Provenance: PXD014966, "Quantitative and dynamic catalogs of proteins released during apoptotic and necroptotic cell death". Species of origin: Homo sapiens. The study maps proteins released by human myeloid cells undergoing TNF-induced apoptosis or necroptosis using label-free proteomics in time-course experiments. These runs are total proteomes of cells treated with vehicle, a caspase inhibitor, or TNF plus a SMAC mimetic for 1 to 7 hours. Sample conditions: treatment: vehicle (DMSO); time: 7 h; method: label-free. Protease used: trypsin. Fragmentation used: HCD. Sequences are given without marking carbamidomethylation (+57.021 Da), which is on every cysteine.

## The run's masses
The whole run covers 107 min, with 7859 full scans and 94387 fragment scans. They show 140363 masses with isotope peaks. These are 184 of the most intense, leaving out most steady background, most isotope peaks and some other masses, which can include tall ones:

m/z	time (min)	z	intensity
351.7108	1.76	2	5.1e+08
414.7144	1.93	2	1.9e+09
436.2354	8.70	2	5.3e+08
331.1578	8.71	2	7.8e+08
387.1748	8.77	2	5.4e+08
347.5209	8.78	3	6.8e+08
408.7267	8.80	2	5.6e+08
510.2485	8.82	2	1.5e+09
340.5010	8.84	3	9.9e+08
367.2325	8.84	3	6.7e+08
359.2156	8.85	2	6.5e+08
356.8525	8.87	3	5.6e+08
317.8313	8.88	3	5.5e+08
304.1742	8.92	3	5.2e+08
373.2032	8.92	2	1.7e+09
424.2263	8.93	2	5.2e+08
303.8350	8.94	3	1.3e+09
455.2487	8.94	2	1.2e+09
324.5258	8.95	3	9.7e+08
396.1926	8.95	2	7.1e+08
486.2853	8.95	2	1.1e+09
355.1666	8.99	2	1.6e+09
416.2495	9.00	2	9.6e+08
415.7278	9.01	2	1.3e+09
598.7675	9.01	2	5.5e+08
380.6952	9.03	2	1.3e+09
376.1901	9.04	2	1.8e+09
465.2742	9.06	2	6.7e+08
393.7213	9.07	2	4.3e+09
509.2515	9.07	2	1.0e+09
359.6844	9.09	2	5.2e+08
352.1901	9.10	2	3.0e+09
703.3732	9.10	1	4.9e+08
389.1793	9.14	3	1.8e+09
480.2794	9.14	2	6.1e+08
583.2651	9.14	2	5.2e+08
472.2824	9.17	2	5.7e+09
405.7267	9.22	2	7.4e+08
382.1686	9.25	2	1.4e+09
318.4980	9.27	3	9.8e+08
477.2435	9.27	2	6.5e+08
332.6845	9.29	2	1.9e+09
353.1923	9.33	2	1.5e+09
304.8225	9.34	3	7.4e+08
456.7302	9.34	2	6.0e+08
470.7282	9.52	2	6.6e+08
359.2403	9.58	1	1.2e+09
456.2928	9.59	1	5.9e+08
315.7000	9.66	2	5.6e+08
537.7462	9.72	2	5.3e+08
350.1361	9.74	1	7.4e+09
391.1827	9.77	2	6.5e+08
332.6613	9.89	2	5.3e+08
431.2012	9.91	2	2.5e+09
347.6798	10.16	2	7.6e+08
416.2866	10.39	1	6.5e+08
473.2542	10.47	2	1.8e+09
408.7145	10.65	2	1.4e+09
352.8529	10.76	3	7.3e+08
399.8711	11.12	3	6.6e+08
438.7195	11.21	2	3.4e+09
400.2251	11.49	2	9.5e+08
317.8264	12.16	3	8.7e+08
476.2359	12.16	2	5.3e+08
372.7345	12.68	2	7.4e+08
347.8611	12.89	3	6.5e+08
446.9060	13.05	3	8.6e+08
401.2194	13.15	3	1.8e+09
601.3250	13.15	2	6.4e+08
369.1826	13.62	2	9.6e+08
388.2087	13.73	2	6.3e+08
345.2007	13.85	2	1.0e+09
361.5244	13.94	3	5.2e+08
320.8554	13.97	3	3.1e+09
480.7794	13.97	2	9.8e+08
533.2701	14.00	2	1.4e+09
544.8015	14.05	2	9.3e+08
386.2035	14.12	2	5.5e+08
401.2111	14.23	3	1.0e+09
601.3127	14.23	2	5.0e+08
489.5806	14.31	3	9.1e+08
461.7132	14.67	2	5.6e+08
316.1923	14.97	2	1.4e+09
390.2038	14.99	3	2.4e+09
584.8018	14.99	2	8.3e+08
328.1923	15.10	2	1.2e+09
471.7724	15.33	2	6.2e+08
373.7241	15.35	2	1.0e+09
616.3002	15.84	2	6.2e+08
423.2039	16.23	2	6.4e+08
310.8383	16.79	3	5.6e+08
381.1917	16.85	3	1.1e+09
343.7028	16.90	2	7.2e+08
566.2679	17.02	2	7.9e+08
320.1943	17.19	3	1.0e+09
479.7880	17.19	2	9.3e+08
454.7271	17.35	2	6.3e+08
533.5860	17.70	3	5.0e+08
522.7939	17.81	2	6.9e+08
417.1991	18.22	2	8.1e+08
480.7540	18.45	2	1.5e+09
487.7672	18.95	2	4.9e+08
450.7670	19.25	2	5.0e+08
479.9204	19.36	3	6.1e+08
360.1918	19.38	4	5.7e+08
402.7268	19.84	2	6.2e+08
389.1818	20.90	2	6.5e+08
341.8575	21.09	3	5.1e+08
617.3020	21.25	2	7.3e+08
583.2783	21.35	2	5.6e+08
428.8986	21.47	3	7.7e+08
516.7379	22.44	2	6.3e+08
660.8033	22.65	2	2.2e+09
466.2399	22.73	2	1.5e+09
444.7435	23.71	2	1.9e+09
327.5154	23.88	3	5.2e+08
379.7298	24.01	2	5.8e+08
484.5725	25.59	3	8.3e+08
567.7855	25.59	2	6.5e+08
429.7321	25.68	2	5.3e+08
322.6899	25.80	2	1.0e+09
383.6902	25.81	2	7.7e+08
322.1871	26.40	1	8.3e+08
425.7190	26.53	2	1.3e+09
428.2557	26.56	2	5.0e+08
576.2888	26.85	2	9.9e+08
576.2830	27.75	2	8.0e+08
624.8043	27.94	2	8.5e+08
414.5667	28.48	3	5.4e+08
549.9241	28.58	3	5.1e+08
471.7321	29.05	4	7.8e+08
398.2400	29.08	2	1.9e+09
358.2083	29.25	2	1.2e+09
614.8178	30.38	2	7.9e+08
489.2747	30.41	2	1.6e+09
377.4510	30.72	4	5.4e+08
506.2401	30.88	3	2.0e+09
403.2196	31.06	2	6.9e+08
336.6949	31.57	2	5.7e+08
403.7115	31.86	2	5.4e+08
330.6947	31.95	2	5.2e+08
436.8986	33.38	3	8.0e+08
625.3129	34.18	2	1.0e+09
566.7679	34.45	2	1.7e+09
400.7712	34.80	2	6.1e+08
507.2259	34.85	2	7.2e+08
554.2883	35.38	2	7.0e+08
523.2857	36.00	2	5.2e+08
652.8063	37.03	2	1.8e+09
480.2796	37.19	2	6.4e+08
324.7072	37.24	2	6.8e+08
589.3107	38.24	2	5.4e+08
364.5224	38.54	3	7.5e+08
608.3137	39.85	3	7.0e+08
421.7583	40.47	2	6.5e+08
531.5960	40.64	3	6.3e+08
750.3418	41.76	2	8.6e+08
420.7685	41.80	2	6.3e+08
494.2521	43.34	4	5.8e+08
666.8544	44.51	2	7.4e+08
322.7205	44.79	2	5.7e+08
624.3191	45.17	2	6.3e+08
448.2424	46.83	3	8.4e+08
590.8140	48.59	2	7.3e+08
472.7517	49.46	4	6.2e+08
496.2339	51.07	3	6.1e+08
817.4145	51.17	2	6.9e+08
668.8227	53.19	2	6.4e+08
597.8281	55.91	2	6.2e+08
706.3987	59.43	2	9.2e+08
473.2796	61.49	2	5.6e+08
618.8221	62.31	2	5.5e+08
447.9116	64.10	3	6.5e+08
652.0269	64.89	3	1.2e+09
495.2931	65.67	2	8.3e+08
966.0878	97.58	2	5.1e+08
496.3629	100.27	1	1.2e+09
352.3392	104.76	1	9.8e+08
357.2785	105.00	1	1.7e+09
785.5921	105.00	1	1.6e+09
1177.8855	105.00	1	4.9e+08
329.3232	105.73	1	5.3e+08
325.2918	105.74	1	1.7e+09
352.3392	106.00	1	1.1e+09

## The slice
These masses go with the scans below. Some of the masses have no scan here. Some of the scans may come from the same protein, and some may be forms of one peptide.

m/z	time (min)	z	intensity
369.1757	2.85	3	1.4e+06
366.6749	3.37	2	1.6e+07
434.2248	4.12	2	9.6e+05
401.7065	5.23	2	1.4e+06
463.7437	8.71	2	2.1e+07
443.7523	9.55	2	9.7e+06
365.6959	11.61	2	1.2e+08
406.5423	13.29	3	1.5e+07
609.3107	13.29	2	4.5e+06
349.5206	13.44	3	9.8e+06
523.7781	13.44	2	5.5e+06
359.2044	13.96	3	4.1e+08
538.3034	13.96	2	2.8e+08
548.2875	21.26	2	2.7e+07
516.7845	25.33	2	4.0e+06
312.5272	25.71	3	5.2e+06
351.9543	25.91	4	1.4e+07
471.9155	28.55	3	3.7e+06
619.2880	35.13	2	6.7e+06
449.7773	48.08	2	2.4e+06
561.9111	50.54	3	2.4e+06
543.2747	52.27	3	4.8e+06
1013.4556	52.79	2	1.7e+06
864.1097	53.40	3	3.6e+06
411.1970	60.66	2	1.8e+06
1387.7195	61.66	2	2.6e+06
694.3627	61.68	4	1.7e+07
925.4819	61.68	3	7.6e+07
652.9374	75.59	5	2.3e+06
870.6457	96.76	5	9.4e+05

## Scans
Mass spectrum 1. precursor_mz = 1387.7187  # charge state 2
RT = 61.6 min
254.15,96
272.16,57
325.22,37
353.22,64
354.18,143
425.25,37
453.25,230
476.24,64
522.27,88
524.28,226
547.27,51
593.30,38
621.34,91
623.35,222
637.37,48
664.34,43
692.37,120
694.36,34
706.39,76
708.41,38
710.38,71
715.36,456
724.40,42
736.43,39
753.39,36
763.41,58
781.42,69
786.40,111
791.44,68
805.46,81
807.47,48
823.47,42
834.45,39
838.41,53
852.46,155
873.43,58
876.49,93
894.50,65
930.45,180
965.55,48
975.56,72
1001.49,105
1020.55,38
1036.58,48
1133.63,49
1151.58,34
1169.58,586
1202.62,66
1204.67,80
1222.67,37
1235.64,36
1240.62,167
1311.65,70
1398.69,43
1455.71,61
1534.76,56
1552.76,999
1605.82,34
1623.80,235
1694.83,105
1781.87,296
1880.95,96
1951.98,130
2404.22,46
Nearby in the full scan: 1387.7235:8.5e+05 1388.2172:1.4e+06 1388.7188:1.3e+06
What each peak is: y4 (476.24), y5 +A (547.27), y7 +PA (715.36), y8 +A (786.40), y9 +S (873.43), y10 +G (930.45), y11 +A (1001.49), y13 +PA (1169.58), y14 +A (1240.62), y15 +A (1311.65), y16 +S (1398.69), y17 +G (1455.71), y18 +P (1552.76), y19 +A (1623.80), y20 +A (1694.83), y21 +S (1781.87), y22 +V (1880.95), y23 +A (1951.98), y29 (2404.22), y29^2 (1202.62), b3 +LAS (272.16), b9 (724.40), b10 +V (823.47), b11 +A (894.50), b15 (1222.67), y13-H2O (1151.58), y18-H2O (1534.76), b3-H2O (254.15), b4-H2O (353.22), b9-H2O (706.39), b10-H2O (805.46), b11-H2O (876.49), b12-H2O (975.56), b14-H2O (1133.63), b15-H2O (1204.67), internal-PAGGA (354.18), internal-PAGGAV (453.25)
Assignment: LASVPAGGAVAVSAAPGSAAPAAGSAPAAAEEK
Probability: 0.99

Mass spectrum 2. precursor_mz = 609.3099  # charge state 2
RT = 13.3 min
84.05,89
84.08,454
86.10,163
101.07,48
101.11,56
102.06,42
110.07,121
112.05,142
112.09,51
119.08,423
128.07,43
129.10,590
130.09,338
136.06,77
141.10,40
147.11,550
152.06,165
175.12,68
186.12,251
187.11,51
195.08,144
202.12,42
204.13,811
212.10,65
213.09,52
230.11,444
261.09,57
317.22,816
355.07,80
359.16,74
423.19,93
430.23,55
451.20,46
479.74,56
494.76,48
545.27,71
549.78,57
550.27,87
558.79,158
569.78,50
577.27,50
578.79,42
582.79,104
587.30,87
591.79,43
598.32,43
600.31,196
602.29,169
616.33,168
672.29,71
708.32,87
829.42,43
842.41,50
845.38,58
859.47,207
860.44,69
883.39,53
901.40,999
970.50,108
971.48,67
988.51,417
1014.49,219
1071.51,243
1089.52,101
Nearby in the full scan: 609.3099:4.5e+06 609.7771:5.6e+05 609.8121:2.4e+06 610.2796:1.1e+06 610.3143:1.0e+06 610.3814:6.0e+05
What each peak is: y1 +K (147.11), y2 +G (204.13), y3 +L (317.22), y6 +PSD (616.33), y8 +SR (859.47), y8^2 (430.23), y9 +E (988.51), y9^2 (494.76), y10^2 +Q (558.79), b2 +TQ (230.11), b3 +E (359.16), b5 +SR (602.29), b8 +PSD (901.40), b8^2 (451.20), b9 +L (1014.49), b10 +G (1071.51), y1-H2O (129.10), y1-NH3 (130.09), y2-H2O (186.12), y2-NH3 (187.11), y6-H2O (598.32), y9-H2O (970.50), y9-NH3 (971.48), y10-H2O^2 (549.78), y10-NH3^2 (550.27), b2-H2O (212.10), b2-NH3 (213.09), b8-H2O (883.39), a2 (202.12), precursor-H2O^2 (600.31), immonium E-H2O (84.05), immonium K-NH3 (84.08), immonium L/I (86.10), immonium Q (101.07), immonium K (101.11), immonium E (102.06), immonium R-NH3 (112.09)
Assignment: TQESRPSDLGK
Probability: 0.99

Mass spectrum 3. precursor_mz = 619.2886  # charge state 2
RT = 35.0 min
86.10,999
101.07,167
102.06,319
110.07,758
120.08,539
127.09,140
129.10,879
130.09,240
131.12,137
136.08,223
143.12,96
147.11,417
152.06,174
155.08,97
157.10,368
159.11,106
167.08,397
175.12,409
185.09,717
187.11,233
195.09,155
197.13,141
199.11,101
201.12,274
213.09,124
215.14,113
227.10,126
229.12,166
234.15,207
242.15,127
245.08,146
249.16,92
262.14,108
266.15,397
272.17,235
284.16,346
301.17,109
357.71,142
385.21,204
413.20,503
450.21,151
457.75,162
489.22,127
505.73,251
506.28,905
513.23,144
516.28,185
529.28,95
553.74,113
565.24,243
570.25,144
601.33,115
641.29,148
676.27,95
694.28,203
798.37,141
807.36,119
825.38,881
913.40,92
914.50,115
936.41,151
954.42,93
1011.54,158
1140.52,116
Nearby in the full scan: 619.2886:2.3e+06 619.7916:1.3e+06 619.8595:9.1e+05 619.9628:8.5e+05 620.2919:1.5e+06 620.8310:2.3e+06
What each peak is: y4 (513.23), y5 +G (570.25), y6 +A (641.29), y8 +PS (825.38), y9 +E (954.42), y11 +SV (1140.52), b2 +PS (185.09), b3 +V (284.16), b4 +E (413.20), b10^2 (489.22), b11^2 +E (553.74), y8-H2O (807.36), y9-H2O (936.41), b2-H2O (167.08), b3-H2O (266.15), a2 (157.10), a4 (385.21), internal-SV-CO (159.11), internal-SV (187.11), internal-EP-CO (199.11), internal-VE-CO (201.12), internal-EP (227.10), internal-VE (229.12), internal-DE (245.08), internal-PSAGH (450.21), internal-PSAGHD (565.24), immonium L/I (86.10), immonium E (102.06), immonium H (110.07)
Assignment: PSVEPSAGHDEL
Probability: 0.99

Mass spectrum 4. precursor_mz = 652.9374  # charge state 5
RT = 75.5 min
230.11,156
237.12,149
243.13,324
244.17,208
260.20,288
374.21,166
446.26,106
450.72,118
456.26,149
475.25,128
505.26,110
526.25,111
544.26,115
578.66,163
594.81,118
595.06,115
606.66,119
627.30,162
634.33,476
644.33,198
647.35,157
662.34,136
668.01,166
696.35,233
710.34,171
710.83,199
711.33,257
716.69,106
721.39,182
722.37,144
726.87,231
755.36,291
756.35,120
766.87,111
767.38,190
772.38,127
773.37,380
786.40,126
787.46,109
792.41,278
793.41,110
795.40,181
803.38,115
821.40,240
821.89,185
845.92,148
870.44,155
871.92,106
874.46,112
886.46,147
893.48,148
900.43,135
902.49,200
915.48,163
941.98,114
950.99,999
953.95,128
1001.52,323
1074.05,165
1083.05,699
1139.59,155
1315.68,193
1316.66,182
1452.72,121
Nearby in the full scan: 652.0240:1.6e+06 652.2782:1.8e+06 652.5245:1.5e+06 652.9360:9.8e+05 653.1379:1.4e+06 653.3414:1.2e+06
What each peak is: y2 +IK (260.20), y4 +GE (446.26), y6 +FQ (721.39), y8 +GH (915.48), y12 (1315.68), y13 +H (1452.72), y13^2 (726.87), y14^2 +H (795.40), y15^2 +T (845.92), y17^2 +PL (950.99), y17^3 (634.33), y18^2 +T (1001.52), y18^3 (668.01), y19^2 +Y (1083.05), y19^3 (722.37), y20^2 +I (1139.59), y21^3 +P (792.41), b2 +LE (243.13), b5 +ATE (544.26), b7 +TQ (773.37), b8 +L (886.46), y17-H2O^2 (941.98), y19-H2O^2 (1074.05), b5-H2O (526.25), b6-H2O (627.30), b7-H2O (755.36), b7-NH3 (756.35), internal-TQ (230.11), internal-PIY (374.21)
Assignment: LEATETQLPIYTPLTHHGELTGHFQGEIK
Probability: 0.99

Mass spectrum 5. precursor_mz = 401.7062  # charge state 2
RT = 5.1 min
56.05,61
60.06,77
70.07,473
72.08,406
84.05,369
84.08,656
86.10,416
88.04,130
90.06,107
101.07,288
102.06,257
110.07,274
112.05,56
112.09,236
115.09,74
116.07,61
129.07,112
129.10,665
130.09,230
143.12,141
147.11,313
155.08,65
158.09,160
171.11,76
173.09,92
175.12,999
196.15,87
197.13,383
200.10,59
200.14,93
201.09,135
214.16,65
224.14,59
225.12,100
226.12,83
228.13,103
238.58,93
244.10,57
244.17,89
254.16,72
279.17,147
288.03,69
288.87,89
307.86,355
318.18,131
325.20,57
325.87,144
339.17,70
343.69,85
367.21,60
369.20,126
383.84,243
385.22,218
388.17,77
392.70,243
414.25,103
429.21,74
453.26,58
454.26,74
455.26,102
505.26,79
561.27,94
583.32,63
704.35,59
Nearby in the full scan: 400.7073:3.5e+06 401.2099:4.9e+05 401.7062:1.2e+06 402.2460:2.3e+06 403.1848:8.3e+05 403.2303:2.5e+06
What each peak is: y1 +K (147.11), y3 +GN (318.18), y5 +DQ (561.27), y1-H2O (129.10), y1-NH3 (130.09), y4-NH3 (429.21), b2-H2O (224.14), b2-NH3 (225.12), b3-H2O (339.17), a1 (101.07), a2 (214.16), precursor-H2O^2 (392.70), immonium Q-NH3 (84.05), immonium K-NH3 (84.08), immonium L/I (86.10), immonium D (88.04)
Assignment: QLDQGNK
Probability: 0.75
Next best: anything else (prob. 0.25)

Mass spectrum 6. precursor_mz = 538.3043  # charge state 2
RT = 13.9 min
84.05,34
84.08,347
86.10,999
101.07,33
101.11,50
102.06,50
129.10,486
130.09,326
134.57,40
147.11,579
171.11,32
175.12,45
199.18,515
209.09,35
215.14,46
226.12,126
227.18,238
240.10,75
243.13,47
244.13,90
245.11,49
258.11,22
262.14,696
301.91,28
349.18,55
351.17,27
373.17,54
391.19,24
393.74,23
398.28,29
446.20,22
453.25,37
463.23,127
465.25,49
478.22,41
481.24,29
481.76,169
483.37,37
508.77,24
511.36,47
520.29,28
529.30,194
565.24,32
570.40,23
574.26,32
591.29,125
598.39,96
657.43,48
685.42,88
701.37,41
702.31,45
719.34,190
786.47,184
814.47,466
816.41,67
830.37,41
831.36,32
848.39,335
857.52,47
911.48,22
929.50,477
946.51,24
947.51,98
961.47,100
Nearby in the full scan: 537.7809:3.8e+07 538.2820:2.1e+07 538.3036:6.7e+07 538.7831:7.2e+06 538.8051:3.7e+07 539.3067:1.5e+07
What each peak is: y1 +K (147.11), y2 +D (262.14), y3 +E (391.19), y4 +S (478.22), y5 +S (565.24), y8^2 +GK[Trimethyl]L (453.25), y9^2 +G (481.76), b2 +LG (171.11), b4 +GK[Trimethyl] (398.28), b5 +L (511.36), b6 +S (598.39), b7 +S (685.42), b8 +E (814.47), b9 +D (929.50), b9^2 (465.25), y1-H2O (129.10), y1-NH3 (130.09), y2-H2O (244.13), y2-NH3 (245.11), y3-H2O (373.17), b9-H2O (911.48), a5 (483.37), a6 (570.40), a7 (657.43), a8 (786.47), precursor-H2O^2 (529.30), immonium E-H2O (84.05), immonium K-NH3 (84.08), immonium L/I (86.10), immonium K (101.11), immonium E (102.06)
Assignment: LGGK[Trimethyl]LSSEDK
Probability: 0.85
Next best: anything else (prob. 0.15)

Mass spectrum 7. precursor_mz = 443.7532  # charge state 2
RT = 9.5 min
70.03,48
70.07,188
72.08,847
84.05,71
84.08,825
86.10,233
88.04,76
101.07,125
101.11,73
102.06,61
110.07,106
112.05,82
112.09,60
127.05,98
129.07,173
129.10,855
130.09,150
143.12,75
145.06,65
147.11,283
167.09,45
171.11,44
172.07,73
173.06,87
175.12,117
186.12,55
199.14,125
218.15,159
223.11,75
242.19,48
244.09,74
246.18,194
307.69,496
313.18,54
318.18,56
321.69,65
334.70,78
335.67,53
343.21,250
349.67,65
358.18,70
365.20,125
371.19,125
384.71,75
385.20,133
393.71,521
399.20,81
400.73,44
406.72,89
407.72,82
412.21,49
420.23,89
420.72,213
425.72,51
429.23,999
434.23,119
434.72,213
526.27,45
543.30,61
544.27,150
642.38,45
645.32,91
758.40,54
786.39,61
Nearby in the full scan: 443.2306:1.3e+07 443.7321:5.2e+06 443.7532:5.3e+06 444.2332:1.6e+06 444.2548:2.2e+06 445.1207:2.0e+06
What each peak is: y1 +K (147.11), y3 +GN (318.18), y5 +PE (544.27), y6 +T (645.32), y7 +L (758.40), b2 +KL (242.19), y1-H2O (129.10), y1-NH3 (130.09), y5-H2O (526.27), y7-NH3^2 (371.19), a1 (101.11), immonium P (70.07), immonium E-H2O (84.05), immonium K-NH3 (84.08), immonium L/I (86.10), immonium E (102.06)
Assignment: KLTPEGNK
Probability: 0.90

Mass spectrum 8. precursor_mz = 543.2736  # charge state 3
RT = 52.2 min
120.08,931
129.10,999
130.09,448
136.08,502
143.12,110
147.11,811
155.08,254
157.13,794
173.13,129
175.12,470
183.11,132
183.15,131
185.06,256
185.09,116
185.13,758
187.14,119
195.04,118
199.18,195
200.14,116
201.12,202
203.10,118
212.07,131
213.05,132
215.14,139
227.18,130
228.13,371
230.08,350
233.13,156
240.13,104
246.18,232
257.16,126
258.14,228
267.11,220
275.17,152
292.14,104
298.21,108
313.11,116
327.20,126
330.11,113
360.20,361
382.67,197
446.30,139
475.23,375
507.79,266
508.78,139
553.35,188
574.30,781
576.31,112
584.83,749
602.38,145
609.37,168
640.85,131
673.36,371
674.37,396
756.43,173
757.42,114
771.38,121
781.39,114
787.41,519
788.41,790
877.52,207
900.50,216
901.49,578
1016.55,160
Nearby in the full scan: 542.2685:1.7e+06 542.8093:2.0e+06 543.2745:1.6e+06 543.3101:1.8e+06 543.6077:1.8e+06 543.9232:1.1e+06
What each peak is: y1 +K (147.11), y2 +Q (275.17), y5 +TLL (602.38), y7 +FQ (877.52), y8^2 +H (507.79), y10^2 +PG (584.83), b2 +DN (230.08), y1-H2O (129.10), y1-NH3 (130.09), y2-H2O (257.16), y2-NH3 (258.14), y10-NH3^2 (576.31), b2-H2O (212.07), b2-NH3 (213.05), b3-H2O (313.11), internal-PGH (292.14), immonium F (120.08)
Assignment: DNTEPGHFQTLLQK
Probability: 0.99
Likely co-fragmented peptide: ALLNVVDNAR, charge 2, m/z 542.81; its peaks: y1 (175.12), b2 (185.13), b3 (298.21), y3 (360.20), y4 (475.23), y5 (574.30), y6 (673.36), y7 (787.41), y8 (900.50)

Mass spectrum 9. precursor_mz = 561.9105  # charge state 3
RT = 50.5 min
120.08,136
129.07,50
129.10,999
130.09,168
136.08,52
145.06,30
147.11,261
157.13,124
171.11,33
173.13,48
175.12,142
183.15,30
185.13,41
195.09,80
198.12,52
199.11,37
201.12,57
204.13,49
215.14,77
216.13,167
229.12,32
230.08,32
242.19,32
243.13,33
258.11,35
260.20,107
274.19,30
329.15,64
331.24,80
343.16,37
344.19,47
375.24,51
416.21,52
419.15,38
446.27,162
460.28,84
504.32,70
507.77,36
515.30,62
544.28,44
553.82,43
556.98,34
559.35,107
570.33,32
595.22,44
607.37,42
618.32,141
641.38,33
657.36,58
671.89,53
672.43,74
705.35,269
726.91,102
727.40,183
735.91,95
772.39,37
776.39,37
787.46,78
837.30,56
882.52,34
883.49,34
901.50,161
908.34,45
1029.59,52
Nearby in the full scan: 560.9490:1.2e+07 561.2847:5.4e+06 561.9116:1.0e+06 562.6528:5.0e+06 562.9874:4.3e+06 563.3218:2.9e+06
What each peak is: y1 +R (175.12), y2 +V (274.19), y3 +T (375.24), y4 +A (446.27), y6 +GD (618.32), y7 +S (705.35), y8 +A (776.39), b2 +AL (185.13), b7 (837.30), b8 +A (908.34), y5-NH3 (544.28), a2 (157.13)
Assignment: ALQDLENAASGDATVR with an iron(III) ion in place of three protons (+52.911 Da); the site is not settled
Probability: 0.90

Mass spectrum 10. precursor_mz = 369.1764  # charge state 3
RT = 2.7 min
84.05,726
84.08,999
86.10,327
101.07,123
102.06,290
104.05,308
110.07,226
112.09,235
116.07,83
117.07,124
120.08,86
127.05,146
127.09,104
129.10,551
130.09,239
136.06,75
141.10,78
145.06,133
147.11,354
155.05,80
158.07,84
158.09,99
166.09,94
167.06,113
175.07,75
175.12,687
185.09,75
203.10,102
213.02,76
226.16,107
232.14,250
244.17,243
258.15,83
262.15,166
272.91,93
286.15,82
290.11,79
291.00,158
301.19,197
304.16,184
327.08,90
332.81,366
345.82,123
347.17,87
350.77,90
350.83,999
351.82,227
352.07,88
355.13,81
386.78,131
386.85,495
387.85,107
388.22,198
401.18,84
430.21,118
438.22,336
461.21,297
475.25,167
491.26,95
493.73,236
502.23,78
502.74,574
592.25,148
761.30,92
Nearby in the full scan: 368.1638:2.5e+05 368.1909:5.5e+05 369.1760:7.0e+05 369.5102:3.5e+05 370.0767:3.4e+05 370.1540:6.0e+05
What each peak is: y1 +K (147.11), y2 +P (244.17), y3 +G (301.19), y4 +S (388.22), y5 +S (475.25), y8^2 +RDE (438.22), y9^2 +E (502.74), b4 (502.23), y1-H2O (129.10), y1-NH3 (130.09), y2-H2O (226.16), y9-H2O^2 (493.73), a2 (203.10), immonium E-H2O (84.05), immonium K-NH3 (84.08), immonium E (102.06), immonium R-NH3 (112.09)
Assignment: TERDESSGPK
Probability: 0.99

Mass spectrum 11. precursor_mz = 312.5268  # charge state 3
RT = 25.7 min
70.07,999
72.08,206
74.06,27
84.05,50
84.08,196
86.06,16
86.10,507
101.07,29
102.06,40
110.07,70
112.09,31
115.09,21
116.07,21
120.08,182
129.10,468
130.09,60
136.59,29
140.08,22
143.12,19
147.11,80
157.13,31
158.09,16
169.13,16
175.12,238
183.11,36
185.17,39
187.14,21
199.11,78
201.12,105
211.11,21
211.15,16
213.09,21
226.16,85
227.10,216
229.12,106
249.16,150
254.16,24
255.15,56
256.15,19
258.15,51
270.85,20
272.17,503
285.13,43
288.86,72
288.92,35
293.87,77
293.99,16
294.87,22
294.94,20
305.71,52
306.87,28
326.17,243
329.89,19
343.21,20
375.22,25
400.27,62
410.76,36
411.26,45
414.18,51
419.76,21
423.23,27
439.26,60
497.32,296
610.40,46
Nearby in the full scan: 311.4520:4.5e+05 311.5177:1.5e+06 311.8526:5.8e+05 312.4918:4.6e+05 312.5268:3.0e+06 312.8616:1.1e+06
What each peak is: y1 +R (175.12), y2 +P (272.17), y2^2 (136.59), y3 +K (400.27), y4 +P (497.32), y4^2 (249.16), y5 +L (610.40), y5^2 (305.71), y7^2 +EV (419.76), b2 +PE (227.10), b3 +V (326.17), b4 +L (439.26), y1-NH3 (158.09), y2-H2O (254.16), y2-NH3 (255.15), y7-H2O^2 (410.76), a2 (199.11), a4 (411.26), internal-EV-CO (201.12), internal-EV-H2O (211.11), internal-LP (211.15), internal-PK (226.16), internal-EV (229.12), immonium P (70.07), immonium V (72.08), immonium E-H2O (84.05), immonium K-NH3 (84.08), immonium L/I (86.10), immonium E (102.06), immonium R-NH3 (112.09)
Assignment: PEVLPKPR
Probability: 0.99

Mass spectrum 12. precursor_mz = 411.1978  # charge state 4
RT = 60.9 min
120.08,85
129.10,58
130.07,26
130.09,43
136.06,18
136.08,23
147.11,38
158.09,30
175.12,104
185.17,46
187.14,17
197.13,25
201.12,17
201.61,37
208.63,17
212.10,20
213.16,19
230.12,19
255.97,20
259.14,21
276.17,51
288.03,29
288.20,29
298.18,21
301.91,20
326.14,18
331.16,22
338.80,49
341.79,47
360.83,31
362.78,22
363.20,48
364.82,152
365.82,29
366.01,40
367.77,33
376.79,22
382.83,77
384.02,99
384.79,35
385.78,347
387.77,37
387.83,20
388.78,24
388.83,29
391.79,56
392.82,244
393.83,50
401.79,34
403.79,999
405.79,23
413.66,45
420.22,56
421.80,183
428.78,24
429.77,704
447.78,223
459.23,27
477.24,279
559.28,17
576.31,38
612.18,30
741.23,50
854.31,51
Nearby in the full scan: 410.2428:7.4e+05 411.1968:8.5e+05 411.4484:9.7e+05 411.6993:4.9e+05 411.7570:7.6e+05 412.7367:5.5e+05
What each peak is: y1 +R (175.12), y2 +T (276.17), y3 +S (363.20), y4 +G (420.22), y5 +G (477.24), y6 +V (576.31), b3 +KSD (331.16), b5 +ID[Cation:Fe] (612.18), b6 +E (741.23), b7 +I (854.31), y1-NH3 (158.09), y2-NH3 (259.14), y4-H2O^2 (201.61), y5-H2O (459.23), y5-H2O^2 (230.12)
Assignment: KSDIDEIVLVGGSTR plus an iron(III) ion in place of three protons (+52.911 Da), site not determined
Probability: 0.90

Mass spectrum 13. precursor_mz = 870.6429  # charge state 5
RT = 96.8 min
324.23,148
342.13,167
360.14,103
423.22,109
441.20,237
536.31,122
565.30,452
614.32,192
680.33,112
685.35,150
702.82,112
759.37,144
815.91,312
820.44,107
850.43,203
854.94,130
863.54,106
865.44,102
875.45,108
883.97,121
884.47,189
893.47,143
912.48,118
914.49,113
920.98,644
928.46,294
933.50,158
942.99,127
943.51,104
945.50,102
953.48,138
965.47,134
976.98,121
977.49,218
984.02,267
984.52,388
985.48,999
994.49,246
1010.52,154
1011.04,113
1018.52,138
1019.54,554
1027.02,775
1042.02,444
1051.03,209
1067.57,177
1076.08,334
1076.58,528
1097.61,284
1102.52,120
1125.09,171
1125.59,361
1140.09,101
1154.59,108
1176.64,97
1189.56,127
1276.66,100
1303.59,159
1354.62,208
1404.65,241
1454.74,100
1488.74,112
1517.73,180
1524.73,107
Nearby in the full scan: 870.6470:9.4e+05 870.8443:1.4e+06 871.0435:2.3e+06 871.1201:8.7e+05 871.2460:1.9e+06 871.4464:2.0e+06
What each peak is: y5 (565.30), y6 +D (680.33), y8 +GL (850.43), y9 +D (965.47), y10 +H (1102.52), y11 +S (1189.56), y12 +N (1303.59), y13 +T (1404.65), y13^2 (702.82), y14 +L (1517.73), y14^2 (759.37), y15^2 +L (815.91), y17^2 +PI (920.98), y17^3 (614.32), y19^2 +PD (1027.02), y21^2 +PV (1125.09), b17^2 (994.49), b18^2 +L (1051.03), y17-NH3^2 (912.48), b8-H2O (914.49), b15-H2O^2 (854.94), b16-H2O^2 (928.46), b17-H2O^2 (985.48), b18-H2O^2 (1042.02), b20-H2O^2 (1140.09), internal-PIL (324.23), internal-PDPI (423.22), internal-PDPIL (536.31), y21^2 M+1 (1125.59)
Assignment: EPILNIHDLTQIHSDM[Oxidation]NLPVPDPILLTNSHDGLDGPTYK
Probability: 0.90

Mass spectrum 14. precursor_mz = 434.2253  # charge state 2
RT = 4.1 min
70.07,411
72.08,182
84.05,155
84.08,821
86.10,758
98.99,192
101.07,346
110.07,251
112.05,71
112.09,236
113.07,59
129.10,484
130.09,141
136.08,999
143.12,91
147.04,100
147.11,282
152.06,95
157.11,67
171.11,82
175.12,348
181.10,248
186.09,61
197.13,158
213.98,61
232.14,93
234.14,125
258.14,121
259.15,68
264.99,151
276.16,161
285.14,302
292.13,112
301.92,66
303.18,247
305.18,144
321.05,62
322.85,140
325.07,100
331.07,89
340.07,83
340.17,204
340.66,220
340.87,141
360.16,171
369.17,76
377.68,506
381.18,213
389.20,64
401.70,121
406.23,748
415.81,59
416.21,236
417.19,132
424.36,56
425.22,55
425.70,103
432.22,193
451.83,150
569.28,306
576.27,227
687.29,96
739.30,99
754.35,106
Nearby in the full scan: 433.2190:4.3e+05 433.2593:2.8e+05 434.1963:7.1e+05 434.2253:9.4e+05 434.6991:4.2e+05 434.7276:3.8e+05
What each peak is: y1 +R (175.12), y2 +Q (303.18), y3 +E (432.22), y4 +H (569.28), y4^2 (285.14), y6^2 +GQ (377.68), b2 +LG (171.11), y1-H2O (157.11), y5-H2O^2 (340.17), y5-NH3^2 (340.66), y6-NH3^2 (369.17), a2 (143.12), precursor-H2O^2 (425.22), immonium E-H2O (84.05), immonium L/I (86.10), immonium Q (101.07), immonium H (110.07), immonium R-NH3 (112.09)
Assignment: LGQHEQR
Probability: 0.99

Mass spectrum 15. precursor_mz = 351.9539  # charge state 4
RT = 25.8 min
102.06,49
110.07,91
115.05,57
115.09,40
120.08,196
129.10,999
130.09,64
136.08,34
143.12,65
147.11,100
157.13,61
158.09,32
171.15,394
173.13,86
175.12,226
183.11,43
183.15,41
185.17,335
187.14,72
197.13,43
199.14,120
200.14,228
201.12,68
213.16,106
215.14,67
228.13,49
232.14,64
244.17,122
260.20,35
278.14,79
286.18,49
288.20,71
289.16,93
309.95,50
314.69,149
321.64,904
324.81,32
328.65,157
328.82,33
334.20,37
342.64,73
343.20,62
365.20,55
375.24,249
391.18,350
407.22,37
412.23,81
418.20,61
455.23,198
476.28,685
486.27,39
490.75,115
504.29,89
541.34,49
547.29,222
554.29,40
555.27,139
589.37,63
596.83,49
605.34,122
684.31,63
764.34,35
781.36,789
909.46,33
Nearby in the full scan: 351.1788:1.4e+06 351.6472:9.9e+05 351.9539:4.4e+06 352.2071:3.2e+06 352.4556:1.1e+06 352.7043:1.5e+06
What each peak is: y1 +R (175.12), y2 +N (289.16), y3 +E (418.20), y4 +H (555.27), y4^2 (278.14), y5 +E (684.31), y6 +P (781.36), y6^2 (391.18), y7 +K (909.46), y7^2 (455.23), y8^2 +A (490.75), y9^2 +L (547.29), y9^3 (365.20), y10^2 +V (596.83), b2 +IV (213.16), y1-NH3 (158.09), y6-NH3 (764.34), a2 (185.17), immonium E (102.06), immonium H (110.07)
Assignment: IVVLAKPEHENR
Probability: 0.99

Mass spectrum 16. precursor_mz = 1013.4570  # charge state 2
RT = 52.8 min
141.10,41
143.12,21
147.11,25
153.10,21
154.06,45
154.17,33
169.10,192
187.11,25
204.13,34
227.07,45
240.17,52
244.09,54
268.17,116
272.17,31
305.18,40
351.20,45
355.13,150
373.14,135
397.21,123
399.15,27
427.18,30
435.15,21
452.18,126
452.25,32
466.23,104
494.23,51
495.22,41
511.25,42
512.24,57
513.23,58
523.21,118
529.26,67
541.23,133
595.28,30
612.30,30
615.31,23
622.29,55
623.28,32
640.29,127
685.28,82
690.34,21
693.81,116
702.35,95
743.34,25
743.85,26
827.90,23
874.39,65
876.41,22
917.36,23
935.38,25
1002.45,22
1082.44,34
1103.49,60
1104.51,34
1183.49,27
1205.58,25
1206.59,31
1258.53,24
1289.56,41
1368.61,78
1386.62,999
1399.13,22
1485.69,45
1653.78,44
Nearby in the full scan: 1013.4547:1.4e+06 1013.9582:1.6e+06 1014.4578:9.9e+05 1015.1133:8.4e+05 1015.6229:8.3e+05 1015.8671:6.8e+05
What each peak is: y1 +K (147.11), y2 +G (204.13), y3 +T (305.18), y4 +F (452.25), y5 +Y (615.31), y6 +S (702.35), y8 +GD (874.39), y9 +Q (1002.45), y10 +T (1103.49), y12 +GE (1289.56), y13 +P (1386.62), y13^2 (693.81), y14 +V (1485.69), y14^2 (743.34), y16 +PA (1653.78), b3 +EDQ (373.14), b5 +PA (541.23), b6 +V (640.29), y2-NH3 (187.11), y13-H2O (1368.61), b2-H2O (227.07), b3-H2O (355.13), b4-H2O (452.18), b5-H2O (523.21), b6-H2O (622.29), a5 (513.23), a6 (612.30), internal-PA-CO (141.10), internal-PA (169.10), internal-DQ (244.09), internal-PAV (268.17), y14^2 M+1 (743.85)
Assignment: EDQPAVPGETQGDSYFTGK
Probability: 0.99

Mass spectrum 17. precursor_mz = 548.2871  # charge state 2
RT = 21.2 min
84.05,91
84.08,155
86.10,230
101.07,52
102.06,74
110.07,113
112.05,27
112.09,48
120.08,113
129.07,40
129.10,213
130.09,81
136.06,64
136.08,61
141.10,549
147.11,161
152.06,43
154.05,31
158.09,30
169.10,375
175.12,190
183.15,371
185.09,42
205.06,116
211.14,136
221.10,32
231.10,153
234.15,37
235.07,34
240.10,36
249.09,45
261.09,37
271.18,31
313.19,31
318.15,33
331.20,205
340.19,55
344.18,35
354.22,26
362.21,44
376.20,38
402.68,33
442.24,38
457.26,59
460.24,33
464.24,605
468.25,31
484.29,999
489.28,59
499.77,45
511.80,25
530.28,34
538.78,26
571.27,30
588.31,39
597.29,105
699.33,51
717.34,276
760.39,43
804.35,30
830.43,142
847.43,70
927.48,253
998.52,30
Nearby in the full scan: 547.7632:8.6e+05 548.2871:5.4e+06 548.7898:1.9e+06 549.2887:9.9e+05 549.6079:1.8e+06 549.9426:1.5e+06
What each peak is: y1 +K (147.11), y2 +S (234.15), y3 +P (331.20), y4 +E (460.24), y6 +EQ (717.34), y7 +I (830.43), y8 +P (927.48), y8^2 (464.24), y9 +A (998.52), y9^2 (499.77), b2 +PA (169.10), y1-H2O (129.10), y1-NH3 (130.09), y3-H2O (313.19), y4-H2O (442.24), y5-NH3 (571.27), y6-H2O (699.33), a2 (141.10), internal-PI-CO (183.15), internal-PS (185.09), internal-PI (211.14), internal-PIE (340.19), internal-PIEQ (468.25), internal-PIEQE (597.29), immonium E-H2O (84.05), immonium K-NH3 (84.08), immonium L/I (86.10), immonium Q (101.07), immonium E (102.06)
Assignment: PAPIEQEPSK
Probability: 0.99

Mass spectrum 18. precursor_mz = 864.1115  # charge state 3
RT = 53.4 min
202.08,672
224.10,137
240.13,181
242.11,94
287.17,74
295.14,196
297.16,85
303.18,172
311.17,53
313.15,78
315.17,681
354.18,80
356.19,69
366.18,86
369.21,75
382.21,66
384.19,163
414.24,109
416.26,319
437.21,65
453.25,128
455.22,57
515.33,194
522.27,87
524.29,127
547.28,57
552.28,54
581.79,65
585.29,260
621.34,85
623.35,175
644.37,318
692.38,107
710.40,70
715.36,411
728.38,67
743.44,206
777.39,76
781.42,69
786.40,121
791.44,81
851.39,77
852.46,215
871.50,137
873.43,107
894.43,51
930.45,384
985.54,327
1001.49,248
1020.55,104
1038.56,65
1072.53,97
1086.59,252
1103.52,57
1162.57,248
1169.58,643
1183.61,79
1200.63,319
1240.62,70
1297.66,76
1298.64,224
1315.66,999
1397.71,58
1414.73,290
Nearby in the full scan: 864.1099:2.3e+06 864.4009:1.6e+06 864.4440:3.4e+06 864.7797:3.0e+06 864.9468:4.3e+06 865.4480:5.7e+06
Compared with scan 1, this peptide measures about 184.11 Da lighter. Recurring here: that scan's y5, y7, y8, y9, y10, y11, y13 and y14. Shifted by that mass: that scan's b15 to 1038.56 (b13 here).
What each peak is: y5 (547.28), y7 +PA (715.36), y8 +A (786.40), y9 +S (873.43), y9^2 (437.21), y10 +G (930.45), y11 +A (1001.49), y12 +A (1072.53), y13 +P (1169.58), y13^2 (585.29), y14 +A (1240.62), b13 (1038.56), b7-H2O (522.27), b8-H2O (621.34), b9-H2O (692.38), b10-H2O (791.44), b13-H2O (1020.55), internal-PGS-H2O (224.10), internal-AAP (240.13), internal-PGS (242.11), internal-AAPG (297.16), internal-AAPA (311.17), internal-APGS (313.15), internal-PAGGA (354.18), internal-PGSAA (384.19), internal-PAGGAV (453.25)
Assignment: SVPAGGAVAVSAAPGSAAPAAGSAPAAAEEK
Probability: 0.90

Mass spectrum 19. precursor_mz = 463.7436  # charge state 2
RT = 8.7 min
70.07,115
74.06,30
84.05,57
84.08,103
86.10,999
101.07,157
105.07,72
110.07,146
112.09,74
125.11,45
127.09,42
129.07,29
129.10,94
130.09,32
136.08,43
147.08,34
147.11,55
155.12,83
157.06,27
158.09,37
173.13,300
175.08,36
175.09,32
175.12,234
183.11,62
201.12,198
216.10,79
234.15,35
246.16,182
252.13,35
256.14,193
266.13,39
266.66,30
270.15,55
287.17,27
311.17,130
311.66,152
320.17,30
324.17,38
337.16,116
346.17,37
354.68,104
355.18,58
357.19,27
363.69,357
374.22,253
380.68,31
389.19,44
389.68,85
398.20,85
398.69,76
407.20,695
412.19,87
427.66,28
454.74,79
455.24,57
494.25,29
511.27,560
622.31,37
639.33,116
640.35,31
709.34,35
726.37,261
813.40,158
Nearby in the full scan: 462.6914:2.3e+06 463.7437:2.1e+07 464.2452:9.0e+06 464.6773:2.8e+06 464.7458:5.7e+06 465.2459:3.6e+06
What each peak is: y1 +R (175.12), y2 +A (246.16), y3 +Q (374.22), y4 +H (511.27), y4^2 (256.14), y5 +Q (639.33), y5^2 (320.17), y6 +S (726.37), y6^2 (363.69), y7 +S (813.40), y7^2 (407.20), b2 +LS (201.12), y1-NH3 (158.09), y4-NH3 (494.25), y5-NH3 (622.31), y5-NH3^2 (311.66), y6-NH3 (709.34), y6-H2O^2 (354.68), y6-NH3^2 (355.18), y7-NH3^2 (398.69), b2-H2O (183.11), b3-H2O (270.15), a2 (173.13), precursor-H2O^2 (454.74), precursor-NH3^2 (455.24), internal-SQ (216.10), internal-QH (266.13), internal-HQA (337.16), immonium Q-NH3 (84.05), immonium L/I (86.10), immonium Q (101.07), immonium H (110.07), immonium R-NH3 (112.09)
Assignment: LSSQHQAR
Probability: 0.99

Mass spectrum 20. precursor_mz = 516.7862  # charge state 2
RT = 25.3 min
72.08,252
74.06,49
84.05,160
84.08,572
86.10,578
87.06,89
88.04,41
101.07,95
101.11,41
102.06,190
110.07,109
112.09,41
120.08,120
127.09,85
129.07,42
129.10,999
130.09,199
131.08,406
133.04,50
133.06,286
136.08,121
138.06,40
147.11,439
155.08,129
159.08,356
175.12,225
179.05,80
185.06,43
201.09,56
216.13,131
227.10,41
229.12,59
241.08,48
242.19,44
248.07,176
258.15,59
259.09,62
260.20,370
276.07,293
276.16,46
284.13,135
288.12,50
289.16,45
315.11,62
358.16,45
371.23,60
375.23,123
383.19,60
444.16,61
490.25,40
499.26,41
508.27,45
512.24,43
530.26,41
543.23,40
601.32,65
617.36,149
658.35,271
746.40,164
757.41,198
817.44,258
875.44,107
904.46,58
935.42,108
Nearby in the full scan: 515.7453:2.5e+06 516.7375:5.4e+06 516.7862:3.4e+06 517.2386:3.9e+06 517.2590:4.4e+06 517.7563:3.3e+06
What each peak is: y1 +R (175.12), y5 (617.36), y6 +E (746.40), y7 +A (817.44), b2 +SK (216.13), b6 (658.35), precursor-NH3^2 (508.27), immonium E-H2O (84.05), immonium K-NH3 (84.08), immonium L/I (86.10), immonium K (101.11), immonium E (102.06), immonium R-NH3 (112.09)
Assignment: SKAEELLSR
Probability: 0.65
Next best: KLRETEEK (prob. 0.10); anything else (prob. 0.25)
The evidence is split between these peptides.

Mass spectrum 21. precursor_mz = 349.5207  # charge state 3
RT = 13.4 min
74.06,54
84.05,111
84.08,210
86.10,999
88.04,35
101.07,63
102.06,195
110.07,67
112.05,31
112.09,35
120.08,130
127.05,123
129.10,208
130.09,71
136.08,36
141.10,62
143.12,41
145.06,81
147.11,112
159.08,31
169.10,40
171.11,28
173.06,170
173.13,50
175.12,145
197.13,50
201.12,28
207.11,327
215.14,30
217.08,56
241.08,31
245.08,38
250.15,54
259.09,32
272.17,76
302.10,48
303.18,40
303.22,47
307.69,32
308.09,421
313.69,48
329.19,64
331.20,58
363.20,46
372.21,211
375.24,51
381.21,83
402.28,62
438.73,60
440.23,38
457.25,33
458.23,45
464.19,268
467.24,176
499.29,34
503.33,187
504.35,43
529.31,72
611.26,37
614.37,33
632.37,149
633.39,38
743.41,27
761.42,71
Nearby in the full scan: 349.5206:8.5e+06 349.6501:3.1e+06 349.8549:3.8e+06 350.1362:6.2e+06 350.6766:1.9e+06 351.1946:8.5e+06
What each peak is: y1 +K (147.11), y1^2 (74.06), y2 +R (303.22), y3 +V (402.28), y4 +T (503.33), y5 +E (632.37), y6 +E (761.42), y6^2 (381.21), y7^2 +D (438.73), y8^2 +G (467.24), b2 +LG (171.11), y1-H2O (129.10), y1-NH3 (130.09), y5-H2O (614.37), y5-H2O^2 (307.69), y6-H2O (743.41), y6-H2O^2 (372.21), y8-H2O^2 (458.23), a2 (143.12), internal-GDE (302.10), immonium E-H2O (84.05), immonium K-NH3 (84.08), immonium L/I (86.10), immonium D (88.04), immonium E (102.06), immonium R-NH3 (112.09)
Assignment: LGDEETVRK
Probability: 0.99

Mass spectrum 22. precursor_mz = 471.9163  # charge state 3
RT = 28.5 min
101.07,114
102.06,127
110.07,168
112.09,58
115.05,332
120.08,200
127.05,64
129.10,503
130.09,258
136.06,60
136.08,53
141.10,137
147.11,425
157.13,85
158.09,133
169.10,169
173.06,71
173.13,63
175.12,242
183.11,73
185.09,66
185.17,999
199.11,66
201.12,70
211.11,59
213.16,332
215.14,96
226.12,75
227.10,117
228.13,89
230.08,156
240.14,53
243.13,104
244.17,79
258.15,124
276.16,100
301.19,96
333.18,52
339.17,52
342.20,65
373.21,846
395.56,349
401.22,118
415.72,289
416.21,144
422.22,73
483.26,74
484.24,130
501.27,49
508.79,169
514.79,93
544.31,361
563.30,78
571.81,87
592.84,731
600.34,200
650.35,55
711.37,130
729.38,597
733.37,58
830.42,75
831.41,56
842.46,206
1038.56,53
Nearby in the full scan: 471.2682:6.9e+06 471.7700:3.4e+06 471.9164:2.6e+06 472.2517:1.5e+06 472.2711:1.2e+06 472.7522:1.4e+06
What each peak is: y1 +K (147.11), y2 +E (276.16), y8^2 (508.79), y9^2 +A (544.31), y10^2 +P (592.84), y10^3 (395.56), y11^2 +D (650.35), b2 +GG (115.05), b3 +D (230.08), y1-H2O (129.10), y1-NH3 (130.09), y2-H2O (258.15), immonium Q (101.07), immonium E (102.06), immonium R-NH3 (112.09)
Assignment: GGDPALIRETQEK
Probability: 0.99
Likely co-fragmented peptide: VLEVQPEK, charge 2, m/z 471.27; its peaks: b2 (213.16), b3 (342.20), y3 (373.21), y4 (501.27), y5 (600.34), y6 (729.38), y7 (842.46)

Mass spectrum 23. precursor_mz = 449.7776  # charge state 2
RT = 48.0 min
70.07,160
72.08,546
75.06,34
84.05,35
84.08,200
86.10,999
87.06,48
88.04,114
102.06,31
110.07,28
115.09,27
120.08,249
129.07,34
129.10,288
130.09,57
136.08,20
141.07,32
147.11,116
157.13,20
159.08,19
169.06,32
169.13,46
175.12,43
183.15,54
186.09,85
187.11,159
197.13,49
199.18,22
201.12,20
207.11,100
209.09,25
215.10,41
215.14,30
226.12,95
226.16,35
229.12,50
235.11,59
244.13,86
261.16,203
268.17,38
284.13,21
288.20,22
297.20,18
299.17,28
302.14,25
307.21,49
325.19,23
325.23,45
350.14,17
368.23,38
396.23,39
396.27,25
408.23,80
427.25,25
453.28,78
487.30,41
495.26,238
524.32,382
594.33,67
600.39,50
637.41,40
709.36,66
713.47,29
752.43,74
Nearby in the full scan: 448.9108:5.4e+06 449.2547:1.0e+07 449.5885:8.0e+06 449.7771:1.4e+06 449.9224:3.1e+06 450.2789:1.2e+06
What each peak is: y1 +R (175.12), y2 +L (288.20), y4 +AQ (487.30), y5 +L (600.39), y6 +L (713.47), b2 +GQ (186.09), b3 +L (299.17), b2-NH3 (169.06), b6-NH3 (594.33), immonium Q-NH3 (84.05), immonium L/I (86.10)
Assignment: GQLLAQLR
Probability: 0.95
Likely co-fragmented peptide: KPVAGALDVSFNK, charge 3, m/z 449.25; its peaks: y1 (147.11), b2 (226.16), y2 (261.16), b3 (325.23), y3 (408.23), b5 (453.28), y4 (495.26), b6 (524.32), y6 (709.36), b8 (752.43)

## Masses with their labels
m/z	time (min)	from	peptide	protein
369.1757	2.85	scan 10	TERDESSGPK	INPP5D
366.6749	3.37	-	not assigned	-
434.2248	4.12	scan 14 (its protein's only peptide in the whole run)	LGQHEQR	ANKRD54 (rests on one peptide)
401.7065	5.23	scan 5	QLDQGNK (uncertain)	SPART, if the peptide is right
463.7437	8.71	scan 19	LSSQHQAR	HSPA5
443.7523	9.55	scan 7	KLTPEGNK	TBC1D2B
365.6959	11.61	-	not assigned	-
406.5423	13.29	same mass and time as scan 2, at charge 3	TQESRPSDLGK	INPP5D
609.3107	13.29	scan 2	TQESRPSDLGK	INPP5D
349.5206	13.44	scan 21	LGDEETVRK	PGAM1 (or a close relative)
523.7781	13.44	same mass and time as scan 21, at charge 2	LGDEETVRK	PGAM1 (or a close relative)
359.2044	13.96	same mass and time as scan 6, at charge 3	LGGK[Trimethyl]LSSEDK	HSPA5
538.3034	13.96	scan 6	LGGK[Trimethyl]LSSEDK	HSPA5
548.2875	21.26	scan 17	PAPIEQEPSK	SARS1
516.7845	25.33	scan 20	SKAEELLSR (uncertain)	INPP5D, if the peptide is right
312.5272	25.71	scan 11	PEVLPKPR	COX6C
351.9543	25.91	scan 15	IVVLAKPEHENR	INPP5D
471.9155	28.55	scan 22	GGDPALIRETQEK	SARS1
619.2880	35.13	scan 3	PSVEPSAGHDEL	SDF2L1
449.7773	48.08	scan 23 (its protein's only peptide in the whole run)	GQLLAQLR	DHX33 (rests on one peptide)
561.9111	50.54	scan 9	ALQDLENAASGDATVR, carrying an iron(III) ion in place of three protons (+52.911 Da) at an undetermined site	RPRD1B
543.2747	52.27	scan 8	DNTEPGHFQTLLQK	TBC1D2B
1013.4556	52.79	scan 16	EDQPAVPGETQGDSYFTGK	WDR3
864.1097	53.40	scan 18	SVPAGGAVAVSAAPGSAAPAAGSAPAAAEEK	RPLP2
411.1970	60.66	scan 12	KSDIDEIVLVGGSTR and an iron(III) ion in place of three protons (+52.911 Da), position not fixed by the fragments	HSPA5
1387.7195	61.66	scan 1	LASVPAGGAVAVSAAPGSAAPAAGSAPAAAEEK	RPLP2
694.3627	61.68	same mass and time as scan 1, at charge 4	LASVPAGGAVAVSAAPGSAAPAAGSAPAAAEEK	RPLP2
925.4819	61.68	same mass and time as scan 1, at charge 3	LASVPAGGAVAVSAAPGSAAPAAGSAPAAAEEK	RPLP2
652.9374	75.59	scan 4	LEATETQLPIYTPLTHHGELTGHFQGEIK	INPP5D
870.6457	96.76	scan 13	EPILNIHDLTQIHSDM[Oxidation]NLPVPDPILLTNSHDGLDGPTYK	PSME3

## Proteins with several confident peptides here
- Scans 1 and 18: 2 peptides of Large ribosomal subunit protein P2 (RPLP2, P05387). These scans cover residues 62-94 of its 115 residues.
- Scans 2, 4, 10 and 15: 4 peptides of Phosphatidylinositol 3,4,5-trisphosphate 5-phosphatase 1 (INPP5D, Q92835). These scans cover residues 490-501, 824-852, 870-879 and 988-998 of its 1189 residues. Scan 20 may belong here too.
- Scans 6, 12 and 19: 3 peptides of Endoplasmic reticulum chaperone BiP (HSPA5, P11021). These scans cover residues 299-306, 353-367 and 582-591 of its 654 residues.
- Scans 7 and 8: 2 peptides of TBC1 domain family member 2B (TBC1D2B, Q9UPU7). These scans cover residues 275-282 and 685-698 of its 963 residues.
- Scans 17 and 22: 2 peptides of Serine--tRNA ligase, cytoplasmic (SARS1, P49591). These scans cover residues 13-25 and 473-482 of its 514 residues.